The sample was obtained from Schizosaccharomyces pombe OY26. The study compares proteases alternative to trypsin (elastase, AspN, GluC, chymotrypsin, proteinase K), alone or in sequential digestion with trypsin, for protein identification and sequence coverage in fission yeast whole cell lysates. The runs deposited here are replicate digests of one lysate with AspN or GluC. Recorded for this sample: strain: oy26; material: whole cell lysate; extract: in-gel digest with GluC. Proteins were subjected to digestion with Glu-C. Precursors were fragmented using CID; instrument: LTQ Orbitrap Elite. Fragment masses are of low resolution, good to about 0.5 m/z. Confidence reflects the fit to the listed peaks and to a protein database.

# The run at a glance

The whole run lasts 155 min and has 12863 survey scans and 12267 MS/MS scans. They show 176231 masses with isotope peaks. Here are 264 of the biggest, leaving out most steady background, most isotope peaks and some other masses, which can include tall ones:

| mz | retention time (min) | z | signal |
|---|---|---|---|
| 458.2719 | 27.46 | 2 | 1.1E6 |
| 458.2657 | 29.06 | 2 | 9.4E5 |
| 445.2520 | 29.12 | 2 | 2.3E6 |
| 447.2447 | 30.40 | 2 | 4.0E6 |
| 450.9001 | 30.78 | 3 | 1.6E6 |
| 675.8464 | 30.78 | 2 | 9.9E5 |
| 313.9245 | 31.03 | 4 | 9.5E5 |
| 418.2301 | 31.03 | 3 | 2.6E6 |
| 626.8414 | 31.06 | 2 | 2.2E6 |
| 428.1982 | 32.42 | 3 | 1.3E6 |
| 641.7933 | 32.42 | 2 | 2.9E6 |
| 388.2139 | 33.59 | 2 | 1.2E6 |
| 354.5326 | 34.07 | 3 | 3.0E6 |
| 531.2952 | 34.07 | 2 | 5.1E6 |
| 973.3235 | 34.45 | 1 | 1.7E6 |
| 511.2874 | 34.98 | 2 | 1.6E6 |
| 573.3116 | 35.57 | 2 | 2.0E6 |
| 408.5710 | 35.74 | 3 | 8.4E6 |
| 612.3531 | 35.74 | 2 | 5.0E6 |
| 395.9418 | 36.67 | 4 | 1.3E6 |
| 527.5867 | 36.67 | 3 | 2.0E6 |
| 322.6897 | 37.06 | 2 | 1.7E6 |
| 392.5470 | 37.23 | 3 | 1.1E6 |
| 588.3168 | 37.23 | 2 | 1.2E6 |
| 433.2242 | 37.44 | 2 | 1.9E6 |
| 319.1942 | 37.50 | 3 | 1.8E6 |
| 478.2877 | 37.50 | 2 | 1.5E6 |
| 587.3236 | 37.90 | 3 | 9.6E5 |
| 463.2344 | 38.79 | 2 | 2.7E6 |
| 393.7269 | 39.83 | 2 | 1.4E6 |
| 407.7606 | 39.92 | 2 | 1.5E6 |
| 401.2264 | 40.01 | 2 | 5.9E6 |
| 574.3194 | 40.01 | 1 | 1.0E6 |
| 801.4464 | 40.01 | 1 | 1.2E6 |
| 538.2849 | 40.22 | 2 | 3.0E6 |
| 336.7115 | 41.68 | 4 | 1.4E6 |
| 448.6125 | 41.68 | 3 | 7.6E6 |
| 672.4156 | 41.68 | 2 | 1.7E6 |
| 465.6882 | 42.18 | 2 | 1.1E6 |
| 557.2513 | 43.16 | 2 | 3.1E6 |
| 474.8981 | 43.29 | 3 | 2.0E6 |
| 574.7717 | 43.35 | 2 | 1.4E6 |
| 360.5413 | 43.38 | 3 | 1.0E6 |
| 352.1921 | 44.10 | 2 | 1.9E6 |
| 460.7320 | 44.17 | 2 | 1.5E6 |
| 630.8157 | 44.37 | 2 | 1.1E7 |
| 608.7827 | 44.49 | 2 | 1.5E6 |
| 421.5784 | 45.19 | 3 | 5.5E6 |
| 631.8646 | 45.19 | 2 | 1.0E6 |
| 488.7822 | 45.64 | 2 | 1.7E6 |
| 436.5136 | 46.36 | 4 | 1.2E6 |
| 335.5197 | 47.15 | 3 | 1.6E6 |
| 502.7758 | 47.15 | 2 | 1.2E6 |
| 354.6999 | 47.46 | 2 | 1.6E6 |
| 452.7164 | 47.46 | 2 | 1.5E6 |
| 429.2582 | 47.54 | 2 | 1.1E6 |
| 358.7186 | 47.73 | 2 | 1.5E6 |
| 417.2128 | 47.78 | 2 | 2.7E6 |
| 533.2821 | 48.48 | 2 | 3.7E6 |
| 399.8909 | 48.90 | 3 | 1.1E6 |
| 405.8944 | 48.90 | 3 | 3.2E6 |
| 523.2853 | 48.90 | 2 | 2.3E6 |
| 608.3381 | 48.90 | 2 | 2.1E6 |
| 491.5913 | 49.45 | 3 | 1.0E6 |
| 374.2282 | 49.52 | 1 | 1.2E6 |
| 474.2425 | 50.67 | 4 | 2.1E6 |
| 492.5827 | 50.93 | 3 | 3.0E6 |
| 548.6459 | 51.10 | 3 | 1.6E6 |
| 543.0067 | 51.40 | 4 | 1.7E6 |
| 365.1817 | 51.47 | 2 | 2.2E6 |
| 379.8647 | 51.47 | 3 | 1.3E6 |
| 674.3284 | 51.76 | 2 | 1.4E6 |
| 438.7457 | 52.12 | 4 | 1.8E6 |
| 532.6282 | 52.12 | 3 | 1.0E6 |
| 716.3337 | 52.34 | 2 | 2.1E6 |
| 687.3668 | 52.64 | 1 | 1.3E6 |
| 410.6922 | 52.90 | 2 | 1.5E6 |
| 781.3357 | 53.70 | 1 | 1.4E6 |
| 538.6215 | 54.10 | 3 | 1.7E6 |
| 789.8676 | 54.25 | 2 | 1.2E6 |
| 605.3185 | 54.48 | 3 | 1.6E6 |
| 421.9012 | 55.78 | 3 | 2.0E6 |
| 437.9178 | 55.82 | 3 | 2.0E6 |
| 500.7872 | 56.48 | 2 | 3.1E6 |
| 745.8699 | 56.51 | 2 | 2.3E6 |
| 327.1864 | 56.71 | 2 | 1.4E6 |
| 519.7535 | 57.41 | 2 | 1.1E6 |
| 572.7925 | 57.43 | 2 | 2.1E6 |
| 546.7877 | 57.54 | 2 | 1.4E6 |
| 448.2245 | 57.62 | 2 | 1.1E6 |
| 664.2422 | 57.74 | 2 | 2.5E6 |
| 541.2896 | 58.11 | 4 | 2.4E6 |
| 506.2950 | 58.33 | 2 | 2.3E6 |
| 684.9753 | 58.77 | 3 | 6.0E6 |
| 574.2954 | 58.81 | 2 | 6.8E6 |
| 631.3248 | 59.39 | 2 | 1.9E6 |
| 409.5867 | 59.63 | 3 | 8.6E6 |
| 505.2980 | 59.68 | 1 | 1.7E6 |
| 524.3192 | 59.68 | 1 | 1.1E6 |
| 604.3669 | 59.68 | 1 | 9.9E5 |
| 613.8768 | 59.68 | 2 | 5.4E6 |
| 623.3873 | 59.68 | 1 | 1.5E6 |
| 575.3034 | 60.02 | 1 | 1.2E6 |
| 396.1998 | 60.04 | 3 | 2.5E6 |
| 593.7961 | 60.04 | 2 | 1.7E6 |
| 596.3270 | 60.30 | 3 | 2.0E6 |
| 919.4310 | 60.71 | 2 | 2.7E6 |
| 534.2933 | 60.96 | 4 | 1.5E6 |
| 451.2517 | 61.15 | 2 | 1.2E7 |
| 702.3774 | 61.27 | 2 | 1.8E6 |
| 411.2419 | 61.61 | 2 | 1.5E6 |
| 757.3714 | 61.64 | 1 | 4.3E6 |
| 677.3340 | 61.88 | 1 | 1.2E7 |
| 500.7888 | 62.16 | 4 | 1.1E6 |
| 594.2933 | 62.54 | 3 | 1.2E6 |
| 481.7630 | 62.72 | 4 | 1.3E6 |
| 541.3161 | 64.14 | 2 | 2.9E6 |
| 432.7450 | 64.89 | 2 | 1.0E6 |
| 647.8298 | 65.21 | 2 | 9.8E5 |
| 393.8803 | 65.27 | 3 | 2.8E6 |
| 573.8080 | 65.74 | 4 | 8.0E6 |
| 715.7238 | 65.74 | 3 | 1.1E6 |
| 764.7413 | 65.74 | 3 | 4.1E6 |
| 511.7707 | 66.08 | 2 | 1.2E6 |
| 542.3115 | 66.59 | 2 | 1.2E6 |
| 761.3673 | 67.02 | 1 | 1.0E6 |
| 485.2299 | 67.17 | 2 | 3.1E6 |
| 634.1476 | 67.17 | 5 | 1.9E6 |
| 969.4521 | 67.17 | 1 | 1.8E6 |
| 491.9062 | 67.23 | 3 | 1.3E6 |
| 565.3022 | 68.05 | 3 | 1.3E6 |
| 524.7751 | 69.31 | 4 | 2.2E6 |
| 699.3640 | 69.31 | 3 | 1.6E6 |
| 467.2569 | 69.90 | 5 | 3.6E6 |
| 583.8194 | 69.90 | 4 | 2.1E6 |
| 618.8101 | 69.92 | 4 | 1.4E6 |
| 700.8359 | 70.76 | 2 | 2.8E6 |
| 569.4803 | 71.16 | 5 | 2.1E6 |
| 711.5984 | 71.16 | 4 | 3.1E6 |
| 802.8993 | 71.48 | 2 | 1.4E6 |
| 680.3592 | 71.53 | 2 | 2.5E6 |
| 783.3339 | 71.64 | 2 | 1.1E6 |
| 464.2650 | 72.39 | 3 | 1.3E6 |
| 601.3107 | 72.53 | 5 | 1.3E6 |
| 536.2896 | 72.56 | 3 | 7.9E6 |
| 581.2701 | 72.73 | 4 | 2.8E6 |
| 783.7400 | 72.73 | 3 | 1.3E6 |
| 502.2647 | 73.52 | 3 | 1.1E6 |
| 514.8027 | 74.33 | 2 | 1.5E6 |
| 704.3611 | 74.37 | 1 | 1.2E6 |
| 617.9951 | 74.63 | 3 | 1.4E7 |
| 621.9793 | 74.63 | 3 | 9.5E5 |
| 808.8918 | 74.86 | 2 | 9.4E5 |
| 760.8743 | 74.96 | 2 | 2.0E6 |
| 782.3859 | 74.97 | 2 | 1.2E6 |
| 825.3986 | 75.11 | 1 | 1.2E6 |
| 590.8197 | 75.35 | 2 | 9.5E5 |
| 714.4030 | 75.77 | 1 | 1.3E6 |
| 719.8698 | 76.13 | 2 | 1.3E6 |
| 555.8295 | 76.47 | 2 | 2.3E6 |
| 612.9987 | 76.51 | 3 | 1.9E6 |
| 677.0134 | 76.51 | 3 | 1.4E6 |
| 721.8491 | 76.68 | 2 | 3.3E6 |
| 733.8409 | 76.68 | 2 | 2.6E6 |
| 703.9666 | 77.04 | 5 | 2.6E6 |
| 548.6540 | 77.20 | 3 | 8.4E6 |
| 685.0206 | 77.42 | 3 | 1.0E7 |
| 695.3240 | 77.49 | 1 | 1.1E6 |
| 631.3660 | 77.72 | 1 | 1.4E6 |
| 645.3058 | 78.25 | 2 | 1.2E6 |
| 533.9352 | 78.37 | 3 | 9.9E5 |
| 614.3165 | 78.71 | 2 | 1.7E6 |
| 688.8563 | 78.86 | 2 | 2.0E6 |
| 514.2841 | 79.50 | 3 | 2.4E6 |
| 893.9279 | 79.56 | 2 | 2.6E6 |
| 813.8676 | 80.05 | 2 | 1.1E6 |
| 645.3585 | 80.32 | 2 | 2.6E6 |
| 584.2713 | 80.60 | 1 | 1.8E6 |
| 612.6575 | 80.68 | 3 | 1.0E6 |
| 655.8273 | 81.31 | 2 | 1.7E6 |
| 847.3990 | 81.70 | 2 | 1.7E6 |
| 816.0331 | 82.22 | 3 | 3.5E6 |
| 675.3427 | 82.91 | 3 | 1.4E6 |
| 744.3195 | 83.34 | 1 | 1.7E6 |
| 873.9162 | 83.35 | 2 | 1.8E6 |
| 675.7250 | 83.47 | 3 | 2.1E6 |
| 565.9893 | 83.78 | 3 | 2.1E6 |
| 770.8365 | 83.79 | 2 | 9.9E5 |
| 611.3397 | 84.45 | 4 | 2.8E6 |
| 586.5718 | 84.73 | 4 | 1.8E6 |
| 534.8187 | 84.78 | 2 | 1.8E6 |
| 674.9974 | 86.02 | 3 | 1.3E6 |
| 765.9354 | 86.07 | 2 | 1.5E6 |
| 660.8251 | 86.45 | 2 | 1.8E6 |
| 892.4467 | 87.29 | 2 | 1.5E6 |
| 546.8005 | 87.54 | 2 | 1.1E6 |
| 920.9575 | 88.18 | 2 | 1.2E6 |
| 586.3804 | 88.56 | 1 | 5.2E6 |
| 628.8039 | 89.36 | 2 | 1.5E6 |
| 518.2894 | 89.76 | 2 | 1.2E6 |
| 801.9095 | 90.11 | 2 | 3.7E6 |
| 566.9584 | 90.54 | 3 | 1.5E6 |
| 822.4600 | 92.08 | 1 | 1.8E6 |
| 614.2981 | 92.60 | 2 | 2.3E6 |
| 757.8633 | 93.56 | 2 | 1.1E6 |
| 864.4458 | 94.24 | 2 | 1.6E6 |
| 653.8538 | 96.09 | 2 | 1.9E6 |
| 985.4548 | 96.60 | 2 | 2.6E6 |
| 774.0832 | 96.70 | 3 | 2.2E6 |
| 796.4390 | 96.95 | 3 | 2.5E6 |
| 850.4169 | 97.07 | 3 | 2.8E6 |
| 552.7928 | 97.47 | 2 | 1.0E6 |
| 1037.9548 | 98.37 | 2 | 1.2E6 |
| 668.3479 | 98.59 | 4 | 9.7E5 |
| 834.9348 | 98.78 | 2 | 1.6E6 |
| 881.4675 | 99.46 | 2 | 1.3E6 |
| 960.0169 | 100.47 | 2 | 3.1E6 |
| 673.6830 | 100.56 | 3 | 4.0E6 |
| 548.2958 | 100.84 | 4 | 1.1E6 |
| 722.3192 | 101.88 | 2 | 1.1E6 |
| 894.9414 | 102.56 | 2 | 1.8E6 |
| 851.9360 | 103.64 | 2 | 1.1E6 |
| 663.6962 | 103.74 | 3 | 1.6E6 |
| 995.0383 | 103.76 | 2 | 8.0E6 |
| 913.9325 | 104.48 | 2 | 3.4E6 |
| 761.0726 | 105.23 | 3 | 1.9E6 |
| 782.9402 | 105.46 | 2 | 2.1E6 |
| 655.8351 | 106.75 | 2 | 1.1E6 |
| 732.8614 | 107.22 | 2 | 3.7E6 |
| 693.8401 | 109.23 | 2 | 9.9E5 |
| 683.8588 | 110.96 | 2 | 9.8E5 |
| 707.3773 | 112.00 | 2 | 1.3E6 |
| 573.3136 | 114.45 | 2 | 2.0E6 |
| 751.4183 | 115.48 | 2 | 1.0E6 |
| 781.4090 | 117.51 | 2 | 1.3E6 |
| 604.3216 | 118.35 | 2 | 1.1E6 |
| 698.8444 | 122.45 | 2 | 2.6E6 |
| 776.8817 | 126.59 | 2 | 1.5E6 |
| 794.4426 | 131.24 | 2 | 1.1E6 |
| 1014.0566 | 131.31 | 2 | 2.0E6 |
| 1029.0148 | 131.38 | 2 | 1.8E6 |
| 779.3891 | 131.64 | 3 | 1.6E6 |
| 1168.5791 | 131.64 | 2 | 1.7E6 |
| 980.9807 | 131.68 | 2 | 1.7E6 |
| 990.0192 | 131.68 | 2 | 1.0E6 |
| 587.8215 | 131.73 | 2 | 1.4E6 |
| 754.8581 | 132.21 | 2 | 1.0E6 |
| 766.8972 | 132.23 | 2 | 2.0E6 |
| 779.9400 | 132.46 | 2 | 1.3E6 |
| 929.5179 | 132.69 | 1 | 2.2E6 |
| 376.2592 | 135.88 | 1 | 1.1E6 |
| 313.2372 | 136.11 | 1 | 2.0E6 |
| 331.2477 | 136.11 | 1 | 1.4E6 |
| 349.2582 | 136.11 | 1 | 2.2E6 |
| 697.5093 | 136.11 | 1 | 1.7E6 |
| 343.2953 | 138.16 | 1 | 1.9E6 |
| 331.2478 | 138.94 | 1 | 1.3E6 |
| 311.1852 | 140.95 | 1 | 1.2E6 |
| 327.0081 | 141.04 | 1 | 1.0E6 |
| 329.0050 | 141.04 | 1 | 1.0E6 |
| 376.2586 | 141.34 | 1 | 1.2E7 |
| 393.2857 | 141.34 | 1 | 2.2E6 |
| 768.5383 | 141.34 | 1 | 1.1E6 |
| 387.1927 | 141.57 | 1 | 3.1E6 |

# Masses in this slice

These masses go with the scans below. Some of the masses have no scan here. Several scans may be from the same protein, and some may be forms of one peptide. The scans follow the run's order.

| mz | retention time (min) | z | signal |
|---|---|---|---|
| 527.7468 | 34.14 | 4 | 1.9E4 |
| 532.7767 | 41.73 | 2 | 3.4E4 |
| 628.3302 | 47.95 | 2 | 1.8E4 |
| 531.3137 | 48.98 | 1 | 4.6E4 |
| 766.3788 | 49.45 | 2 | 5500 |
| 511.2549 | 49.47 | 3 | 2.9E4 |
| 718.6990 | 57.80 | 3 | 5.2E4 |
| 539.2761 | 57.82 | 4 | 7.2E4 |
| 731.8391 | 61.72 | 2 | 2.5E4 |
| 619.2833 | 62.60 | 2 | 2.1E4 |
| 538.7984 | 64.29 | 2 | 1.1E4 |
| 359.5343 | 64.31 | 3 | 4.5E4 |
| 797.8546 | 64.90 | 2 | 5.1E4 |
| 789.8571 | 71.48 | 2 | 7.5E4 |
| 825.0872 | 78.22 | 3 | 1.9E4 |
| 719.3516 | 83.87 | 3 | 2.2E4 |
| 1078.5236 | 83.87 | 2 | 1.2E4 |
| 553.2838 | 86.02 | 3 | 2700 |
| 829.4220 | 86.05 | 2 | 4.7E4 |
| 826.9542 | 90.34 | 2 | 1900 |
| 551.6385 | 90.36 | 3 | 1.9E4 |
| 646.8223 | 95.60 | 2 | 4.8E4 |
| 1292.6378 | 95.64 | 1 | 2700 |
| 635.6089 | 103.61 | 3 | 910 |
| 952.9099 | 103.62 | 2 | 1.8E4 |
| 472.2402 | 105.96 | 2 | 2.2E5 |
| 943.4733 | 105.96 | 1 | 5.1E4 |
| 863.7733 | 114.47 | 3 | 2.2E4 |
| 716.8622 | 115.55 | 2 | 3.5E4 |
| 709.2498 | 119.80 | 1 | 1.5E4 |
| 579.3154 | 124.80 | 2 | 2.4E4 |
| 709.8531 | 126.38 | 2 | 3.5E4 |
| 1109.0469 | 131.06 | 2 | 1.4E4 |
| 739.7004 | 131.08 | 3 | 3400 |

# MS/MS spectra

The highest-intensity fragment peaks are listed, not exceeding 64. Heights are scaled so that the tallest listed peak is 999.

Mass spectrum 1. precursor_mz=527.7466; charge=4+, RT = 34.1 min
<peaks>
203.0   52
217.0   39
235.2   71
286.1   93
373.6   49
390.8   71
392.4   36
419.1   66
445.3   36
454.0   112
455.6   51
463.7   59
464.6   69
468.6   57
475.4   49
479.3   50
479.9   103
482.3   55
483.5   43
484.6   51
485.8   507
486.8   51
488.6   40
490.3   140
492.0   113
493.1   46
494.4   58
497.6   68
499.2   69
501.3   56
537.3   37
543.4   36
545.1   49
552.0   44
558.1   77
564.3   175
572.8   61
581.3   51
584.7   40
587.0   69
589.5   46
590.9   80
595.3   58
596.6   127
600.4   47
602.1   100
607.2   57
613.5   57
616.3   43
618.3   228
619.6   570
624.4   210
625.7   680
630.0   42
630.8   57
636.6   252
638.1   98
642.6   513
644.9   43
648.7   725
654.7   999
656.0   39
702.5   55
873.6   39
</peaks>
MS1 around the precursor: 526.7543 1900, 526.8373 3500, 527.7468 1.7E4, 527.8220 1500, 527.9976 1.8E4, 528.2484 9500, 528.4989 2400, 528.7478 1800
Ion assignments: no assignments
Top hit: unknown

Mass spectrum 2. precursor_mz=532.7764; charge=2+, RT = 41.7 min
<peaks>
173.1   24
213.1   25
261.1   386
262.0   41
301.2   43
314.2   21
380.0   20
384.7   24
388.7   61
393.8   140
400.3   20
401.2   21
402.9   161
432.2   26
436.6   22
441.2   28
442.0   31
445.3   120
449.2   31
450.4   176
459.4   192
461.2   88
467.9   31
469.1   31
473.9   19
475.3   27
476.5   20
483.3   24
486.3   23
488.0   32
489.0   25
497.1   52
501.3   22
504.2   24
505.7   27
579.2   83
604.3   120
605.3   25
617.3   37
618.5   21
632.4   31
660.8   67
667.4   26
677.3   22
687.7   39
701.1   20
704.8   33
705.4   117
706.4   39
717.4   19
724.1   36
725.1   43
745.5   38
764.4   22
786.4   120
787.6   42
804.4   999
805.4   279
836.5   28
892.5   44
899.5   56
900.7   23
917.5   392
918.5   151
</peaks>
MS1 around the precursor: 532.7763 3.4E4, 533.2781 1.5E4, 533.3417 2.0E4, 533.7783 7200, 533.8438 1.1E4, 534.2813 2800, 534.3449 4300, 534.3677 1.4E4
Ion assignments:
m/z 261.1: y2 +IE
m/z 461.2: y4 +TV
m/z 764.4: y7 +SSE
m/z 892.5: y8 +K
m/z 173.1: b2 +AT
m/z 301.2: b3 +K
m/z 475.3: b5 +SS
m/z 604.3: b6 +E
m/z 705.4: b7 +T
m/z 804.4: b8 +V
m/z 402.9: b8(2+)
m/z 917.5: b9 +I
m/z 459.4: b9(2+)
m/z 786.4: b8-H2O
m/z 393.8: b8-H2O(2+)
m/z 899.5: b9-H2O
m/z 450.4: b9-H2O(2+)
m/z 605.3: b6 13C
m/z 706.4: b7 13C
m/z 787.6: b8-H2O 13C
m/z 805.4: b8 13C
m/z 918.5: b9 13C
Top hit: ATKSSETVIE
Estimated probability: 99%
Protein: PDZ domain-containing protein C23G3.12c (SPAC23G3.12c, Q9P7S1)

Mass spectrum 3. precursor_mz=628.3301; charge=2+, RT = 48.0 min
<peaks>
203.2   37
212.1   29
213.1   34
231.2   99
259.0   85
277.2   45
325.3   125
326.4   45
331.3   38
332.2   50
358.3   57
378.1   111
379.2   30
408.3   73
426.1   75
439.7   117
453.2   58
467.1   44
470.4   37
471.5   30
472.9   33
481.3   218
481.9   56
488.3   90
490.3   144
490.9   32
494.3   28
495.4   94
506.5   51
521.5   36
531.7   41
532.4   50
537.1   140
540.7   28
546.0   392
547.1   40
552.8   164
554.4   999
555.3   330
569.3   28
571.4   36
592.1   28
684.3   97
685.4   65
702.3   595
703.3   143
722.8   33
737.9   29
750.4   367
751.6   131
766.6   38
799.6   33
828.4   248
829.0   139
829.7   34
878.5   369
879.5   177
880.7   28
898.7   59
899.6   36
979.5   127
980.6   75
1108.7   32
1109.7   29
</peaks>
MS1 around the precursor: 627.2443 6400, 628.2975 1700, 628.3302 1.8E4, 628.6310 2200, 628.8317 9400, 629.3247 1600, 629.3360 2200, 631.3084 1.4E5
Ion assignments:
m/z 378.1: y3 +TEE
m/z 702.3: y6 +PVQ
m/z 358.3: b4
m/z 554.4: b6 +PV
m/z 750.4: b8 +PV
m/z 878.5: b9 +Q
m/z 439.7: b9(2+)
m/z 979.5: b10 +T
m/z 490.3: b10(2+)
m/z 1108.7: b11 +E
m/z 259.0: y2-H2O
m/z 684.3: y6-H2O
m/z 212.1: b3-H2O
m/z 379.2: y3 13C
m/z 555.3: b6 13C
m/z 703.3: y6 13C
m/z 751.6: b8 13C
m/z 879.5: b9 13C
m/z 980.6: b10 13C
Top hit: TGAKPVPVQTEE
Estimated probability: 99%
Protein: U3 small nucleolar ribonucleoprotein protein mpp10 (mpp10, O13910)

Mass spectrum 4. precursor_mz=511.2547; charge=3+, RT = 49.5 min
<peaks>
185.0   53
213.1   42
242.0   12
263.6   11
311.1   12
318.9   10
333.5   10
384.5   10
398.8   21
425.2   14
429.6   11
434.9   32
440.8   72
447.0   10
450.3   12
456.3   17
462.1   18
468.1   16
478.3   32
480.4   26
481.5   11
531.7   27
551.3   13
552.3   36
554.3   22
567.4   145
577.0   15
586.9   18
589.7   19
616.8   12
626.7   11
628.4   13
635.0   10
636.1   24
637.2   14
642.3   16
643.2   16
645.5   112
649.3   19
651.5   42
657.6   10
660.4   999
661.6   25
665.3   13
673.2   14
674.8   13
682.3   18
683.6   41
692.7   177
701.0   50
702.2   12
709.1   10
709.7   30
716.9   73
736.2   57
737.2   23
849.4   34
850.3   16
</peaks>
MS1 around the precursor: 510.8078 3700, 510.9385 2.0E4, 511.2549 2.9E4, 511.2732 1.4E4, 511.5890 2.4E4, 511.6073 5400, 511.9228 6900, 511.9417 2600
Ion assignments:
m/z 531.7: y9(2+)
m/z 567.4: y10(2+) +A
m/z 660.4: y11(2+) +W
m/z 440.8: y11(3+)
m/z 716.9: y12(2+) +L
m/z 213.1: b2 +VL
m/z 692.7: b12(2+)
m/z 651.5: y11-H2O(2+)
m/z 185.0: a2
Top hit: VLWAQRSNKDDAE
Estimated probability: 98%
Protein: Protein wos2 (wos2, Q11118)

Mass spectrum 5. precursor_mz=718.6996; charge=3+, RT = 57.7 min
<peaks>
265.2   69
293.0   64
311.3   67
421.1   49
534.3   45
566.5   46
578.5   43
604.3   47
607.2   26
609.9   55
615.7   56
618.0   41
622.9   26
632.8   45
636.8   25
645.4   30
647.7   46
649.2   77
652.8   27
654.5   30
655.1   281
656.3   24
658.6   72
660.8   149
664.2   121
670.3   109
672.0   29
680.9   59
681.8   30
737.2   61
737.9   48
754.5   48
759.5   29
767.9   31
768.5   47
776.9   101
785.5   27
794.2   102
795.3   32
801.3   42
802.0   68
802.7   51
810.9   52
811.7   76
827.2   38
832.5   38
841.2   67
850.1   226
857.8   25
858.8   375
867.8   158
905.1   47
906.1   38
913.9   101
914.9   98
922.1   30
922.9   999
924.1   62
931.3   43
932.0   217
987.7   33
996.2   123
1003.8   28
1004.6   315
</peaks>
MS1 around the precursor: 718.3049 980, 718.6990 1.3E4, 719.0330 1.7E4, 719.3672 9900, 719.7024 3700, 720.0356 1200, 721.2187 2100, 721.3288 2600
Ion assignments:
m/z 311.3: y2 +YE
m/z 655.1: y10(2+)
m/z 754.5: y12(2+) +AK
m/z 810.9: y13(2+) +I
m/z 867.8: y14(2+) +L
m/z 996.2: y16(2+) +EQ
m/z 534.3: b4
m/z 622.9: b10(2+)
m/z 858.8: b14(2+)
m/z 922.9: b15(2+) +Q
m/z 265.2: a2
m/z 913.9: b15-H2O(2+) or b15-NH3(2+)
Top hit: YEQLIAKNRKDIENQYE
Estimated probability: 99%
Protein: Keratin, type I cytoskeletal 9 (KRT9, P35527, Homo sapiens) (or a close relative), a common contaminant

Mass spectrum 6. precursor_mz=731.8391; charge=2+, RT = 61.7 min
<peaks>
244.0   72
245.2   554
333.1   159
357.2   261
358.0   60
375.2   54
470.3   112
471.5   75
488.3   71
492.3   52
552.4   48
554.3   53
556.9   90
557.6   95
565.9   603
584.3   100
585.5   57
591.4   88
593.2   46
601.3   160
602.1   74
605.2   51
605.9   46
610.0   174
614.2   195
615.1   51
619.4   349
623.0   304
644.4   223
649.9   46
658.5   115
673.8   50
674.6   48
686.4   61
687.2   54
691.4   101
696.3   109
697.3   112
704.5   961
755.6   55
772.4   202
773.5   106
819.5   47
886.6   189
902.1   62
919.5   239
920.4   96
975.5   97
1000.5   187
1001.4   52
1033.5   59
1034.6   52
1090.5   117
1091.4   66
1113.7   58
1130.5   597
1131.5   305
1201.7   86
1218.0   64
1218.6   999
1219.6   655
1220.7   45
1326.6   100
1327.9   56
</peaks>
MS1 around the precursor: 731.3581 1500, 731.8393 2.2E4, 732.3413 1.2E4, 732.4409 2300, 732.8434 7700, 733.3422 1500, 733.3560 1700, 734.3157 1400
Ion assignments:
m/z 245.2: y2 +PE
m/z 488.3: y4 +DQ
m/z 644.4: y5 +R
m/z 772.4: y6 +Q
m/z 919.5: y7 +F
m/z 1033.5: y8 +N
m/z 1130.5: y9 +P
m/z 565.9: y9(2+)
m/z 623.0: y10(2+) +N
m/z 333.1: b3 +FAN
m/z 691.4: b6 +PNF
m/z 819.5: b7 +Q
m/z 975.5: b8 +R
m/z 1090.5: b9 +D
m/z 1218.6: b10 +Q
m/z 610.0: b10(2+)
m/z 1113.7: y9-NH3
m/z 556.9: y9-H2O(2+)
m/z 1201.7: b10-NH3
m/z 658.5: y11(2+) or b11(2+)
m/z 773.5: y6 13C
m/z 920.4: y7 13C
m/z 1091.4: b9 13C
m/z 1131.5: y9 13C
m/z 1219.6: b10 13C
Top hit: FANPNFQRDQPE
Estimated probability: 99%
Protein: Heat shock factor protein (hsf1, Q02953)

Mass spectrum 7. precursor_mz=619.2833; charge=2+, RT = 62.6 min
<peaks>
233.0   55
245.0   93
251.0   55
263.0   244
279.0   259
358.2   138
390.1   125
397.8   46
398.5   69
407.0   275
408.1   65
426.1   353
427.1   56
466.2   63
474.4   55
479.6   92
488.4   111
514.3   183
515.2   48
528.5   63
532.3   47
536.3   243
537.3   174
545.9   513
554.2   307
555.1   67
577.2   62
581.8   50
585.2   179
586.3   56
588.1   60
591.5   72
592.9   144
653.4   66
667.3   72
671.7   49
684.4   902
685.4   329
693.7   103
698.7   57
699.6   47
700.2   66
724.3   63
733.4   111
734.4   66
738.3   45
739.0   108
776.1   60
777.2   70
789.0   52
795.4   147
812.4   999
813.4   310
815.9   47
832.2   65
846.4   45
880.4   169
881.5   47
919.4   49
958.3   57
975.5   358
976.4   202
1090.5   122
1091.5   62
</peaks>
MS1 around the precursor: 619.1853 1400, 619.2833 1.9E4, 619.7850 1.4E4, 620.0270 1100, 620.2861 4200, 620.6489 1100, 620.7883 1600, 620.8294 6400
Ion assignments:
m/z 263.0: y2 +DE
m/z 426.1: y3 +Y
m/z 554.2: y4 +Q
m/z 653.4: y5 +V
m/z 724.3: y6 +A
m/z 880.4: y7 +R
m/z 358.2: b3 +NGW
m/z 514.3: b4 +R
m/z 585.2: b5 +A
m/z 684.4: b6 +V
m/z 812.4: b7 +Q
m/z 975.5: b8 +Y
m/z 488.4: b8(2+)
m/z 1090.5: b9 +D
m/z 545.9: b9(2+)
m/z 245.0: y2-H2O
m/z 667.3: b6-NH3
m/z 795.4: b7-NH3
m/z 958.3: b8-NH3
m/z 427.1: y3 13C
m/z 515.2: b4 13C
m/z 555.1: y4 13C
m/z 586.3: b5 13C
m/z 685.4: b6 13C
m/z 813.4: b7 13C
m/z 881.5: y7 13C
m/z 976.4: b8 13C
m/z 1091.5: b9 13C
Top hit: NGWRAVQYDE
Estimated probability: 99%
Protein: PDZ domain-containing protein C23G3.12c (SPAC23G3.12c, Q9P7S1)

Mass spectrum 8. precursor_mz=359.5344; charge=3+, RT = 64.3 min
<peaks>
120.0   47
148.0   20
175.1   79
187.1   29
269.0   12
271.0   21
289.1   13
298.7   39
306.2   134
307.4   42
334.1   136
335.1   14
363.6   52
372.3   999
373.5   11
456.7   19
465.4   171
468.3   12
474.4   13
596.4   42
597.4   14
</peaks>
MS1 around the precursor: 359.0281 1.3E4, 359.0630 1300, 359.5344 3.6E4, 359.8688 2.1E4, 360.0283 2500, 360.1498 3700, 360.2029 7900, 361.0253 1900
Ion assignments:
m/z 372.3: y6(2+)
m/z 334.1: b2 +FW
m/z 306.2: a2
m/z 465.4: y7(2+) or b7(2+)
Top hit: FWPRLTKE
Estimated probability: 90%
Protein: Protein wos2 (wos2, Q11118)

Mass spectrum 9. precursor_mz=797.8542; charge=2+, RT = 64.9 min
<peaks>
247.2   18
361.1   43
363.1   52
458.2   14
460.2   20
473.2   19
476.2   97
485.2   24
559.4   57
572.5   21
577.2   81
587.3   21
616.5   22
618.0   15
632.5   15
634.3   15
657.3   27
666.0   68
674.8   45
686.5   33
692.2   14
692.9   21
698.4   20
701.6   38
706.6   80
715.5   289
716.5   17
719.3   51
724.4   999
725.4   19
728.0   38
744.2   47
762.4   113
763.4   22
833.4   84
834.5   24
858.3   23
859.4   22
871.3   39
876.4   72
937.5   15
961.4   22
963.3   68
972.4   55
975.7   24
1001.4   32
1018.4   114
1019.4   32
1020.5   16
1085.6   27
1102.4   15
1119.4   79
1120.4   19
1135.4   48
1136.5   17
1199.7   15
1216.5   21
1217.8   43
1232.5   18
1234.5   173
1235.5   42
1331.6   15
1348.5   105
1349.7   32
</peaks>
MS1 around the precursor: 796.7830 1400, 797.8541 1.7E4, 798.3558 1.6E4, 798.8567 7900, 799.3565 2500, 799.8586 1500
Ion assignments:
m/z 361.1: y3 +NVE
m/z 460.2: y4 +V
m/z 719.3: y7 +SGD
m/z 833.4: y8 +N
m/z 961.4: y9 +Q
m/z 1018.4: y10 +G
m/z 1119.4: y11 +T
m/z 363.1: b3 +M(ox)SQ
m/z 476.2: b4 +L
m/z 577.2: b5 +T
m/z 634.3: b6 +G
m/z 762.4: b7 +Q
m/z 876.4: b8 +N
m/z 963.3: b9 +S
m/z 1135.4: b11 +GD
m/z 1234.5: b12 +V
m/z 1348.5: b13 +N
m/z 1001.4: y10-NH3
m/z 458.2: b4-H2O
m/z 744.2: b7-H2O
m/z 858.3: b8-H2O
m/z 1216.5: b12-H2O
m/z 763.4: b7 13C
m/z 834.5: y8 13C
m/z 1019.4: y10 13C
m/z 1120.4: y11 13C
m/z 1136.5: b11 13C
m/z 1235.5: b12 13C
m/z 1349.7: b13 13C
Top hit: M(ox)SQLTGQNSGDVNVE
Estimated probability: 98%
Protein: Keratin, type I cytoskeletal 9 (KRT9, P35527, Homo sapiens) (or a close relative), a common contaminant

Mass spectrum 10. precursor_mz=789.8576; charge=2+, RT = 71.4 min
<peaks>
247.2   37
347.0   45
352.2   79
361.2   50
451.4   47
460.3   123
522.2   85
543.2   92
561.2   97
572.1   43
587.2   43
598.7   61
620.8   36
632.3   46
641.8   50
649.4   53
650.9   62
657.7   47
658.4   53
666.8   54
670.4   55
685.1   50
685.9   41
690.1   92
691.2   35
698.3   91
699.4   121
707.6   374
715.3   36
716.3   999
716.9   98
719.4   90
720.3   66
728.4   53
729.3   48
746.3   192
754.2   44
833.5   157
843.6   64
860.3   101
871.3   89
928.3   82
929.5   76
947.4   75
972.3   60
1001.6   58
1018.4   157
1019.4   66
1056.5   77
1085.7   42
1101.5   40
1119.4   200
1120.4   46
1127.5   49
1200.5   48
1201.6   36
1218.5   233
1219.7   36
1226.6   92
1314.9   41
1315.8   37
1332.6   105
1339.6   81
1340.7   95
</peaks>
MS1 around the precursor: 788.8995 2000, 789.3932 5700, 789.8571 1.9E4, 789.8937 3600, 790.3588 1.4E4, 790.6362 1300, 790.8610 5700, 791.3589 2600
Against scan 9, this peptide measures about 15.99 Da lighter. Recurring here: that scan's y3, y7, y8 and y10. Moved by the same mass: scan 9's b3 to 347.0, b5 to 561.2, b7 to 746.3, b8 to 860.3, b9 to 947.4.
Ion assignments:
m/z 247.2: y2 +VE
m/z 361.2: y3 +N
m/z 632.3: y6 +GDV
m/z 719.4: y7 +S
m/z 833.5: y8 +N
m/z 1018.4: y10 +GQ
m/z 347.0: b3 +MSQ
m/z 561.2: b5 +LT
m/z 746.3: b7 +GQ
m/z 860.3: b8 +N
m/z 947.4: b9 +S
m/z 1218.5: b12 +GDV
m/z 1332.6: b13 +N
m/z 543.2: b5-H2O
m/z 728.4: b7-H2O
m/z 1200.5: b12-H2O
m/z 460.3: y4 or b4
m/z 1119.4: y11 or b11
m/z 1019.4: y10 13C
m/z 1201.6: b12-H2O 13C
m/z 1219.7: b12 13C
Top hit: MSQLTGQNSGDVNVE
Estimated probability: 99%
Protein: Keratin, type I cytoskeletal 9 (KRT9, P35527, Homo sapiens) (or a close relative), a common contaminant

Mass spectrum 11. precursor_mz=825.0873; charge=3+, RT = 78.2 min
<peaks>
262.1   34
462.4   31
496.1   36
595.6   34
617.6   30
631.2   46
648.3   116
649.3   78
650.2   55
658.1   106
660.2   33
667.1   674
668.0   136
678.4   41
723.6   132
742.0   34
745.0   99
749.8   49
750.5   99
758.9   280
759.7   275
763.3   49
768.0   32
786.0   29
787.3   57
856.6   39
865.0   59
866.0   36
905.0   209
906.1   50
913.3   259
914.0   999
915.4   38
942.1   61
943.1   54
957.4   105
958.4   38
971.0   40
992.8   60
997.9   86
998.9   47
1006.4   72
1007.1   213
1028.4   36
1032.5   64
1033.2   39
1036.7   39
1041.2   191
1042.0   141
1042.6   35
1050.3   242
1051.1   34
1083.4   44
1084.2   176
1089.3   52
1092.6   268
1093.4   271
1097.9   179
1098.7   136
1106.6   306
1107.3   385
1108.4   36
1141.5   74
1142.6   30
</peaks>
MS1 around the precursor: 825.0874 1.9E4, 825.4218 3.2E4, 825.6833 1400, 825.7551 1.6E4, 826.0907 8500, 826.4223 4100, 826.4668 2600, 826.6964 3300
Ion assignments: no assignments
Top hit: unknown

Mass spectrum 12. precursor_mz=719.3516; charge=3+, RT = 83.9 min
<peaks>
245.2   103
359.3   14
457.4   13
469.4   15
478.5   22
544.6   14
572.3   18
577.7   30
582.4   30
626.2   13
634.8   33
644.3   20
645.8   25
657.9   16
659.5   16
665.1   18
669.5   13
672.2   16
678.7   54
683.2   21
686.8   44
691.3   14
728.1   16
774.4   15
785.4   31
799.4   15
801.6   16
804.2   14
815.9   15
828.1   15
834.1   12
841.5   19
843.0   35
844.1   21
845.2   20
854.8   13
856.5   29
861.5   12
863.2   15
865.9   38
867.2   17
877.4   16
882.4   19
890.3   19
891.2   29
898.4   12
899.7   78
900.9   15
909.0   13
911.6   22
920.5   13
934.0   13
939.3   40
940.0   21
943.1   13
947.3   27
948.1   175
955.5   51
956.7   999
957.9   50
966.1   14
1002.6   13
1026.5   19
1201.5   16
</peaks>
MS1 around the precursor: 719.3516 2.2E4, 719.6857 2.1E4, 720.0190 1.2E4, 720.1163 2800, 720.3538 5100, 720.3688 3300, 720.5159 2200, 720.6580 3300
Ion assignments:
m/z 245.2: y2 +PE
m/z 582.4: b5
m/z 856.5: b8 +C(cam)GG
m/z 955.5: b9 +V
m/z 478.5: b9(2+)
m/z 634.8: b12(2+) +AQN
m/z 678.7: b13(2+) +S
m/z 785.4: b15(2+) +VD
m/z 843.0: b16(2+) +D
m/z 899.7: b17(2+) +L
m/z 956.7: b18(2+) +N
Top hit: RLQLAC(cam)GGVAQNSVDDLNPE
Estimated probability: 99%
Protein: T-complex protein 1 subunit zeta (cct6, O94515)

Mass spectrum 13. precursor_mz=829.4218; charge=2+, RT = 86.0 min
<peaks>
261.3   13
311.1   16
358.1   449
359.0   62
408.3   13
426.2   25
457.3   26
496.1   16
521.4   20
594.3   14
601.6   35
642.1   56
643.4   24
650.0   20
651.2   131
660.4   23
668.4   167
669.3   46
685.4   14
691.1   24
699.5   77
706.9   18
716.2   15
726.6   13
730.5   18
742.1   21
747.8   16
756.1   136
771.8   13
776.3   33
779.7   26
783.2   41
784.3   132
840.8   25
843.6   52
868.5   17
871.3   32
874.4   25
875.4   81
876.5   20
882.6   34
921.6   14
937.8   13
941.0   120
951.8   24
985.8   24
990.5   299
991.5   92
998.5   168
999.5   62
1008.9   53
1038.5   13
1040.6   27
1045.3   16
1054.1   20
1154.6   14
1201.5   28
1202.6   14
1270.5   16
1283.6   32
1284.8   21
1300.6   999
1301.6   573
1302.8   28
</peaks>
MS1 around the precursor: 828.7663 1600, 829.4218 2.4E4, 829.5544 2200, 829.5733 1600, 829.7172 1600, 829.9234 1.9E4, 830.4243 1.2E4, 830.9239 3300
Ion assignments:
m/z 358.1: y3 +PIE
m/z 457.3: y4 +V
m/z 668.4: y6 +PN
m/z 776.3: b6
m/z 875.4: b7 +V
m/z 990.5: b8 +D
m/z 1201.5: b10 +PN
m/z 1300.6: b11 +V
m/z 756.1: b13(2+) +PI
m/z 1283.6: b11-NH3
m/z 651.2: b11(2+) or y6-NH3
m/z 359.0: y3 13C
m/z 669.3: y6 13C
m/z 876.5: b7 13C
m/z 991.5: b8 13C
m/z 1202.6: b10 13C
m/z 1301.6: b11 13C
Top hit: LFQC(cam)ARVDPNVPIE
Estimated probability: 99%
Protein: Pyridoxal reductase (plr1, O14295)

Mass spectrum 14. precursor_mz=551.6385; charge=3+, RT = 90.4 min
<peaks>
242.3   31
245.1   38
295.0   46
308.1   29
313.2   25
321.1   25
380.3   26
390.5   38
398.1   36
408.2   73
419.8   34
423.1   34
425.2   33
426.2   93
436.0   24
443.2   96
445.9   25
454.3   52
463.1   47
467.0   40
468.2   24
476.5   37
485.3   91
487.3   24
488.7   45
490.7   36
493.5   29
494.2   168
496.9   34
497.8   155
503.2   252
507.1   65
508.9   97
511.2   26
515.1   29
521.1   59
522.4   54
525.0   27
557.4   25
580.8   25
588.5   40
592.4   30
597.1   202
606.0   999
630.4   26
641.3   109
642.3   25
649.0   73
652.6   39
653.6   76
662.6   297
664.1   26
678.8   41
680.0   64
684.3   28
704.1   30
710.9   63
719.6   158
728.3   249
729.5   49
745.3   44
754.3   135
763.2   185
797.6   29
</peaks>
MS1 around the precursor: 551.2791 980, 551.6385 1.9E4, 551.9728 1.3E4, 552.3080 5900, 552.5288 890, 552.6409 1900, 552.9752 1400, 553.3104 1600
Ion assignments:
m/z 295.0: y2 +FE
m/z 423.1: y3 +K
m/z 494.2: y4 +A
m/z 641.3: y5 +F
m/z 728.3: y6 +S
m/z 485.3: y8(2+) +LQ
m/z 606.0: y10(2+) +LK
m/z 662.6: y11(2+) +L
m/z 719.6: y12(2+) +N
m/z 763.2: y13(2+) +S
m/z 443.2: b5
m/z 684.3: b7 +LK
m/z 426.2: b5-NH3
m/z 497.8: b10-H2O(2+)
m/z 642.3: y5 13C
Top hit: GASNLLKLQSFAKFE
Estimated probability: 99%
Protein: Nucleolar protein 58 (nop58, Q9P7S7)

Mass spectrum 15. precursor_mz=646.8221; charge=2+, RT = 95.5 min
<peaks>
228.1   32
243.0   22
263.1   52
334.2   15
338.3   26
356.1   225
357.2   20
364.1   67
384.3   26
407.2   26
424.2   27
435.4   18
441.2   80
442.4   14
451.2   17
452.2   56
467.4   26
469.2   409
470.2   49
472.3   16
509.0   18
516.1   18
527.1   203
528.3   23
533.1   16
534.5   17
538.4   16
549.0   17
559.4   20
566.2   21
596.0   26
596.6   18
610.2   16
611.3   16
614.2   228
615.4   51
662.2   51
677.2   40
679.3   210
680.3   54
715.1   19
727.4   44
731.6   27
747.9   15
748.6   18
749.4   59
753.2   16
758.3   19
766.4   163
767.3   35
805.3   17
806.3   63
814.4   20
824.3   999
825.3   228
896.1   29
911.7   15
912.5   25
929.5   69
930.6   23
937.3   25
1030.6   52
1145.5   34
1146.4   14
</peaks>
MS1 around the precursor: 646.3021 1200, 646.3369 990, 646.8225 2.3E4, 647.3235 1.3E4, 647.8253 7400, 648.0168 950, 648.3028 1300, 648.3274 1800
Ion assignments:
m/z 263.1: y2 +DE
m/z 364.1: y3 +T
m/z 527.1: y4 +Y
m/z 614.2: y5 +S
m/z 727.4: y6 +L
m/z 824.3: y7 +P
m/z 937.3: y8 +L
m/z 228.1: b2 +LN
m/z 356.1: b3 +Q
m/z 469.2: b4 +L
m/z 566.2: b5 +P
m/z 679.3: b6 +L
m/z 766.4: b7 +S
m/z 929.5: b8 +Y
m/z 1030.6: b9 +T
m/z 1145.5: b10 +D
m/z 806.3: y7-H2O
m/z 452.2: b4-NH3
m/z 662.2: b6-NH3
m/z 749.4: b7-NH3
m/z 912.5: b8-NH3
m/z 441.2: a4
m/z 357.2: b3 13C
m/z 470.2: b4 13C
m/z 528.3: y4 13C
m/z 680.3: b6 13C
m/z 767.3: b7 13C
m/z 825.3: y7 13C
m/z 930.6: b8 13C
m/z 1146.4: b10 13C
Top hit: LNQLPLSYTDE
Estimated probability: 99%
Protein: Ubiquitin homeostasis protein lub1 (lub1, O94289)

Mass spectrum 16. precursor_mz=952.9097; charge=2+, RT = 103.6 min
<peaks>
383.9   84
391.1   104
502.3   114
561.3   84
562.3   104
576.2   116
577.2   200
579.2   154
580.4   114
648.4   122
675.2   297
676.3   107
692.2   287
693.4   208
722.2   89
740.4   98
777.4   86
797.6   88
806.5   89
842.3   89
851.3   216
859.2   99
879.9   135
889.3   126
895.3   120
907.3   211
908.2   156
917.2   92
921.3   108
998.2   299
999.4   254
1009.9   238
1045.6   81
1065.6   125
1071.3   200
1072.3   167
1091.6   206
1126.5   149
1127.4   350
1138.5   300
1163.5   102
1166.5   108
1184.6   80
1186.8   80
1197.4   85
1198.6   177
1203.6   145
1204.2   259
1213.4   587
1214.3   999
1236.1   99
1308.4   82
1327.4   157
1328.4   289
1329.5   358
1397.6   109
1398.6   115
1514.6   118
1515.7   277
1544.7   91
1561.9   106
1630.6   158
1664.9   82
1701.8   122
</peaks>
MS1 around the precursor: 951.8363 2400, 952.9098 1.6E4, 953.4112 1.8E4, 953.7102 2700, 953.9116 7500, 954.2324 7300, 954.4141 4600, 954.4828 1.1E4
Ion assignments:
m/z 391.1: y4
m/z 577.2: y5 +W
m/z 740.4: y6 +Y
m/z 998.2: y9 +GSN
m/z 1126.5: y10 +Q
m/z 1213.4: y11 +S
m/z 1397.6: y13 +AL
m/z 579.2: b5
m/z 692.2: b6 +L
m/z 907.3: b8 +SQ
m/z 1328.4: b12
m/z 1514.6: b13 +W
m/z 722.2: y6-H2O
m/z 1308.4: y12-H2O
m/z 561.3: b5-H2O
m/z 562.3: b5-NH3
m/z 675.2: b6-NH3
m/z 889.3: b8-H2O
m/z 676.3: b6-NH3 13C
m/z 908.2: b8 13C
m/z 1398.6: y13 13C
Top hit: VMNYALSQGSNYWDAGE
Estimated probability: 99%
Protein: Pyridoxal reductase (plr1, O14295)

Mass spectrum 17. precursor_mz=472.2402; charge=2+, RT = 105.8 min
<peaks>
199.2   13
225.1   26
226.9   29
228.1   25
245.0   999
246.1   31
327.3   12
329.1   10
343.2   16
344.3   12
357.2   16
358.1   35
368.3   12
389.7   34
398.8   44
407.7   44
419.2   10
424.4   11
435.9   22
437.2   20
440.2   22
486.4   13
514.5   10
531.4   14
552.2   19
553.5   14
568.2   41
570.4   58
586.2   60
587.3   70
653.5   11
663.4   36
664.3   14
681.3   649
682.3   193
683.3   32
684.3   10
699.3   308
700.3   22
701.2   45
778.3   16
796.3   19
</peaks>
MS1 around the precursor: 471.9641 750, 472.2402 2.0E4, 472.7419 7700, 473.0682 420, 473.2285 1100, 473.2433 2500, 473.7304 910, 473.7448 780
Ion assignments:
m/z 245.0: y2 +PE
m/z 358.1: y3 +I
m/z 587.3: y5 +TQ
m/z 701.2: y6 +N
m/z 586.2: b5
m/z 699.3: b6 +I
m/z 226.9: y2-H2O
m/z 225.1: b2-H2O
m/z 440.2: b4-H2O
m/z 568.2: b5-H2O
m/z 681.3: b6-H2O
m/z 700.3: b6 13C
Top hit: (ac)-SLNTQIPE
Estimated probability: 99%
Protein: Protein wos2 (wos2, Q11118)

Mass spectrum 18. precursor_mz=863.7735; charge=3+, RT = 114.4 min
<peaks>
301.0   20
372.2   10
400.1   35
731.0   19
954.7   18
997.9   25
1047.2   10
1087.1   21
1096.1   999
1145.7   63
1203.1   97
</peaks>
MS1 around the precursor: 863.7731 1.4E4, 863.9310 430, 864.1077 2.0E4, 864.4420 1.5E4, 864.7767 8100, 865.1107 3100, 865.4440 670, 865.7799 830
Ion assignments:
m/z 301.0: b3 +NAD
m/z 400.1: b4 +V
Top hit: NADVPVSSPDYLKDLVNALNTSKE
Estimated probability: 90%
Protein: General negative regulator of transcription subunit 3 (not3, O13870)

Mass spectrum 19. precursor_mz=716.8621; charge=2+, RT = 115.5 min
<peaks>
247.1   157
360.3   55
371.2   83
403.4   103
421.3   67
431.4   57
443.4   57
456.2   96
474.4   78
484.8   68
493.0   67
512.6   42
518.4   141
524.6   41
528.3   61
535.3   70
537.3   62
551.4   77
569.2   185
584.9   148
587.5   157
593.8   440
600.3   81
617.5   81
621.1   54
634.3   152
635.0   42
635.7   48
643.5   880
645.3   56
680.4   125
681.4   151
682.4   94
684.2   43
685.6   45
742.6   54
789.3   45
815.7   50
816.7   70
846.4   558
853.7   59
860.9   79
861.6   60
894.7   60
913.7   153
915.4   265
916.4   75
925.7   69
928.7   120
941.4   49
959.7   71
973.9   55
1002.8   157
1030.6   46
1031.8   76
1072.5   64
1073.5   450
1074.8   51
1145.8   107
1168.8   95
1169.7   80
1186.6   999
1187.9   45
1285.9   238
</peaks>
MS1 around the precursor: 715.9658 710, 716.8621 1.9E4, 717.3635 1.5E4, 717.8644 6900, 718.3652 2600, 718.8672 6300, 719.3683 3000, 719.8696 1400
Ion assignments:
m/z 247.1: y2 +VE
m/z 360.3: y3 +L
m/z 431.4: y4 +A
m/z 518.4: y5 +S
m/z 617.5: y6 +V
m/z 846.4: y8 +DN
m/z 959.7: y9 +L
m/z 1030.6: y10 +A
m/z 1145.8: y11 +D
m/z 403.4: b4
m/z 474.4: b5 +A
m/z 587.5: b6 +L
m/z 915.4: b9 +DNV
m/z 1002.8: b10 +S
m/z 1073.5: b11 +A
m/z 1186.6: b12 +L
m/z 1285.9: b13 +V
m/z 456.2: b5-H2O
m/z 569.2: b6-H2O
m/z 1168.8: b12-H2O
m/z 916.4: b9 13C
Top hit: STVDALDNVSALVE
Estimated probability: 99%
Protein: Nucleolar protein 58 (nop58, Q9P7S7)

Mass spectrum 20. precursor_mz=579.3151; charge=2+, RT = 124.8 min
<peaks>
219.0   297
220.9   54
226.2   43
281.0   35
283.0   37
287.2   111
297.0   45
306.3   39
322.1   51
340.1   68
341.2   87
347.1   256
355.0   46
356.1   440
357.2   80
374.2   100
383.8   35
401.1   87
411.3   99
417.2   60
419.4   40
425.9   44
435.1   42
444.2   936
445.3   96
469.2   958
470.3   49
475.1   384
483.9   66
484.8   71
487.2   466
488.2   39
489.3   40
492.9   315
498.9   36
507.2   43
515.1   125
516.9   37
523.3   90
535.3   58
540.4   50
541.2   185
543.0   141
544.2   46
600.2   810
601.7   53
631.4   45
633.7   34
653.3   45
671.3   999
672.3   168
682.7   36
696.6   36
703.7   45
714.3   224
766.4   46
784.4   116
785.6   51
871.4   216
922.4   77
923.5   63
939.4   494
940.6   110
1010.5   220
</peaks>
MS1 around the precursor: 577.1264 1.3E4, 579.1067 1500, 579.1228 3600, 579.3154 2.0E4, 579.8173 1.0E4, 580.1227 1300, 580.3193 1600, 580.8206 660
Ion assignments:
m/z 219.0: y2 +AE
m/z 347.1: y3 +K
m/z 444.2: y4 +P
m/z 671.3: y6 +LN
m/z 784.4: y7 +L
m/z 871.4: y8 +S
m/z 492.9: y9(2+) +L
m/z 287.2: b2 +(ac)-ML
m/z 374.2: b3 +S
m/z 487.2: b4 +L
m/z 600.2: b5 +L
m/z 714.3: b6 +N
m/z 939.4: b8 +PK
m/z 1010.5: b9 +A
m/z 541.2: y5-NH3
m/z 653.3: y6-H2O
m/z 766.4: y7-H2O
m/z 356.1: b3-H2O
m/z 469.2: b4-H2O
m/z 922.4: b8-NH3
m/z 357.2: b3-H2O 13C
m/z 445.3: y4 13C
m/z 470.3: b4-H2O 13C
m/z 488.2: b4 13C
m/z 672.3: y6 13C
m/z 940.6: b8 13C
Top hit: (ac)-MLSLLNPKAE
Estimated probability: 99%
Protein: T-complex protein 1 subunit zeta (cct6, O94515)

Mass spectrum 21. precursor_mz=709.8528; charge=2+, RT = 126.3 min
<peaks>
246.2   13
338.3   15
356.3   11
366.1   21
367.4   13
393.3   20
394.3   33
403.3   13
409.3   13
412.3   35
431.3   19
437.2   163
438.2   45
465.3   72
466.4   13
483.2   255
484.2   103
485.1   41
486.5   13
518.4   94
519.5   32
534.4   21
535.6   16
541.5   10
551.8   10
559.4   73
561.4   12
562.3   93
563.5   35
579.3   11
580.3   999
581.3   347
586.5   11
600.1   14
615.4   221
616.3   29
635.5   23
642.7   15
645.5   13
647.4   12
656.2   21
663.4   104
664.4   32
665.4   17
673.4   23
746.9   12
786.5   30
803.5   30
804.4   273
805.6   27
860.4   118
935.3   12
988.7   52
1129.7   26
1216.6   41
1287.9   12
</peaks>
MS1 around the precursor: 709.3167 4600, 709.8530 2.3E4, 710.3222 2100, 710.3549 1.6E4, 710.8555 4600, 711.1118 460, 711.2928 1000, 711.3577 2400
Ion assignments:
m/z 518.4: y5
m/z 615.4: y6 +P
m/z 803.5: y8 +GM
m/z 860.4: y9 +G
m/z 988.7: y11 +GA
m/z 559.4: b6
m/z 673.4: b8 +GG
m/z 804.4: b9 +M
m/z 1129.7: b12 +PDL
m/z 1216.6: b13 +S
m/z 786.5: b9-H2O
m/z 519.5: y5 13C
Top hit: VSPFGAGGMPDLSAL
Estimated probability: 99%
Protein: Protein wos2 (wos2, Q11118)

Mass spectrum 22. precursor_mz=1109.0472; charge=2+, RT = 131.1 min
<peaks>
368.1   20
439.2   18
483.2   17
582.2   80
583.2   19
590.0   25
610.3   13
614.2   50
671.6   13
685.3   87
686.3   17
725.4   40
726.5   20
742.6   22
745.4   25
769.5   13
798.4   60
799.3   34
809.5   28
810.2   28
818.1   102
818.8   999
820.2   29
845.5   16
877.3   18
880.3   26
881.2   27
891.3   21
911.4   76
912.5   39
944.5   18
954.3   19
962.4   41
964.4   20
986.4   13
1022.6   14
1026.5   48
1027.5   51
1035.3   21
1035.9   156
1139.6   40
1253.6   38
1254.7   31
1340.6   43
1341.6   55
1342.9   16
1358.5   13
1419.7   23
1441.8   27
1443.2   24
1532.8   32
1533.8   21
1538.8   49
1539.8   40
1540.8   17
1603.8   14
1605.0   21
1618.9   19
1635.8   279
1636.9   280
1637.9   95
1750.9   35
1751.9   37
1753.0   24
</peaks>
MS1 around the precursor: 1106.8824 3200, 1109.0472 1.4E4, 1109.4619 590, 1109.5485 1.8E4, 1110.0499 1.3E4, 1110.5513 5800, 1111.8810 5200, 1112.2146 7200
Ion assignments:
m/z 614.2: y4
m/z 685.3: y5 +A
m/z 798.4: y6 +L
m/z 911.4: y7 +L
m/z 1026.5: y8 +D
m/z 1139.6: y9 +L
m/z 1253.6: y10 +N
m/z 1340.6: y11 +S
m/z 1441.8: y12 +T
m/z 1538.8: y13 +P
m/z 1635.8: y14 +P
m/z 818.8: y14(2+)
m/z 1750.9: y15 +D
m/z 368.1: b3 +FYG
m/z 582.2: b5 +VD
m/z 1419.7: b13
m/z 1532.8: b14 +L
m/z 1603.8: b15 +A
m/z 809.5: y14-H2O(2+)
m/z 1035.9: y18(2+) or b18(2+)
m/z 583.2: b5 13C
m/z 686.3: y5 13C
m/z 799.3: y6 13C
m/z 912.5: y7 13C
m/z 1254.7: y10 13C
m/z 1533.8: b14 13C
m/z 1539.8: y13 13C
m/z 1636.9: y14 13C
m/z 1751.9: y15 13C
Top hit: FYGVDPPTSNLDLLARYFE
Estimated probability: 99%
Protein: Pyridoxal reductase (plr1, O14295)

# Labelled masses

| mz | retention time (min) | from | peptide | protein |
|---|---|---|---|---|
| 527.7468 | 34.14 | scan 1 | not assigned | - |
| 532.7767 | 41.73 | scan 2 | ATKSSETVIE | SPAC23G3.12c |
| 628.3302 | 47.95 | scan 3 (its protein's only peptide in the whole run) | TGAKPVPVQTEE | mpp10 (rests on one peptide) |
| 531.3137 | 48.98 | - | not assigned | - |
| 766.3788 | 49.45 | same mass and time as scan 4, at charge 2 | VLWAQRSNKDDAE | wos2 |
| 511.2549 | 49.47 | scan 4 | VLWAQRSNKDDAE | wos2 |
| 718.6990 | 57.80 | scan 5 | YEQLIAKNRKDIENQYE | KRT9 of Homo sapiens (or a close relative), a contaminant |
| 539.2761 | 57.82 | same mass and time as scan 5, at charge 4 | YEQLIAKNRKDIENQYE | KRT9 of Homo sapiens (or a close relative), a contaminant |
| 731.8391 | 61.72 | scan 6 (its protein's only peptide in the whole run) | FANPNFQRDQPE | hsf1 (rests on one peptide) |
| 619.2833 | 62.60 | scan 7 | NGWRAVQYDE | SPAC23G3.12c |
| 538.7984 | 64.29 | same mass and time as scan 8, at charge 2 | FWPRLTKE | wos2 |
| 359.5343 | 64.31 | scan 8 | FWPRLTKE | wos2 |
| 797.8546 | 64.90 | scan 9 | M(ox)SQLTGQNSGDVNVE | KRT9 of Homo sapiens (or a close relative), a contaminant |
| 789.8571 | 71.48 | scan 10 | MSQLTGQNSGDVNVE | KRT9 of Homo sapiens (or a close relative), a contaminant |
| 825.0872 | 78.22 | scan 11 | not assigned | - |
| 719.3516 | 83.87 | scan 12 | RLQLAC(cam)GGVAQNSVDDLNPE | cct6 |
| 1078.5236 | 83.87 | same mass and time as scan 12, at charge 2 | RLQLAC(cam)GGVAQNSVDDLNPE | cct6 |
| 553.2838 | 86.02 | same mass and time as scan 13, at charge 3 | LFQC(cam)ARVDPNVPIE | plr1 |
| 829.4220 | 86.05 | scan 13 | LFQC(cam)ARVDPNVPIE | plr1 |
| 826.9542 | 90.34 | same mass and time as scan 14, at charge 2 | GASNLLKLQSFAKFE | nop58 |
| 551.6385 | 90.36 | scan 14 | GASNLLKLQSFAKFE | nop58 |
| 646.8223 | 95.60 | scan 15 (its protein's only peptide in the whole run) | LNQLPLSYTDE | lub1 (rests on one peptide) |
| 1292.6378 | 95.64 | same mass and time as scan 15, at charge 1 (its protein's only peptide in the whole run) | LNQLPLSYTDE | lub1 (rests on one peptide) |
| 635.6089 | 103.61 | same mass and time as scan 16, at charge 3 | VMNYALSQGSNYWDAGE | plr1 |
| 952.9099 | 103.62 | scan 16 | VMNYALSQGSNYWDAGE | plr1 |
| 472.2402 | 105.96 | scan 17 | (ac)-SLNTQIPE | wos2 |
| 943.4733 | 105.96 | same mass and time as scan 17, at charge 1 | (ac)-SLNTQIPE | wos2 |
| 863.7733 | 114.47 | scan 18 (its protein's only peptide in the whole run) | NADVPVSSPDYLKDLVNALNTSKE | not3 (rests on one peptide) |
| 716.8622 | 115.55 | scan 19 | STVDALDNVSALVE | nop58 |
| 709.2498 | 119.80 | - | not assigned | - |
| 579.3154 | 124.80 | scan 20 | (ac)-MLSLLNPKAE | cct6 |
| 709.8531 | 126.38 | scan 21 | VSPFGAGGMPDLSAL | wos2 |
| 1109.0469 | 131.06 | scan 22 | FYGVDPPTSNLDLLARYFE | plr1 |
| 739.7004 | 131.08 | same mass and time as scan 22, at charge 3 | FYGVDPPTSNLDLLARYFE | plr1 |

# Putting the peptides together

- Scans 2 and 7: 2 peptides of PDZ domain-containing protein C23G3.12c (SPAC23G3.12c, Q9P7S1). These scans cover residues 30-39 and 958-967 of its 996 residues.
- Scans 4, 8, 17 and 21: 4 peptides of Protein wos2 (wos2, Q11118). These scans cover residues 2-22, 96-103 and 129-143 of its 186 residues.
- Scans 5, 9 and 10: 2 peptides of Keratin, type I cytoskeletal 9 (KRT9, P35527, Homo sapiens), a common contaminant. These scans cover residues 296-310 and 330-346 of its 623 residues.
- Scans 12 and 20: 2 peptides of T-complex protein 1 subunit zeta (cct6, O94515). These scans cover residues 1-10 and 322-341 of its 535 residues.
- Scans 13, 16 and 22: 3 peptides of Pyridoxal reductase (plr1, O14295). These scans cover residues 34-69 and 119-132 of its 333 residues.
- Scans 14 and 19: 2 peptides of Nucleolar protein 58 (nop58, Q9P7S7). These scans cover residues 36-64 of its 508 residues.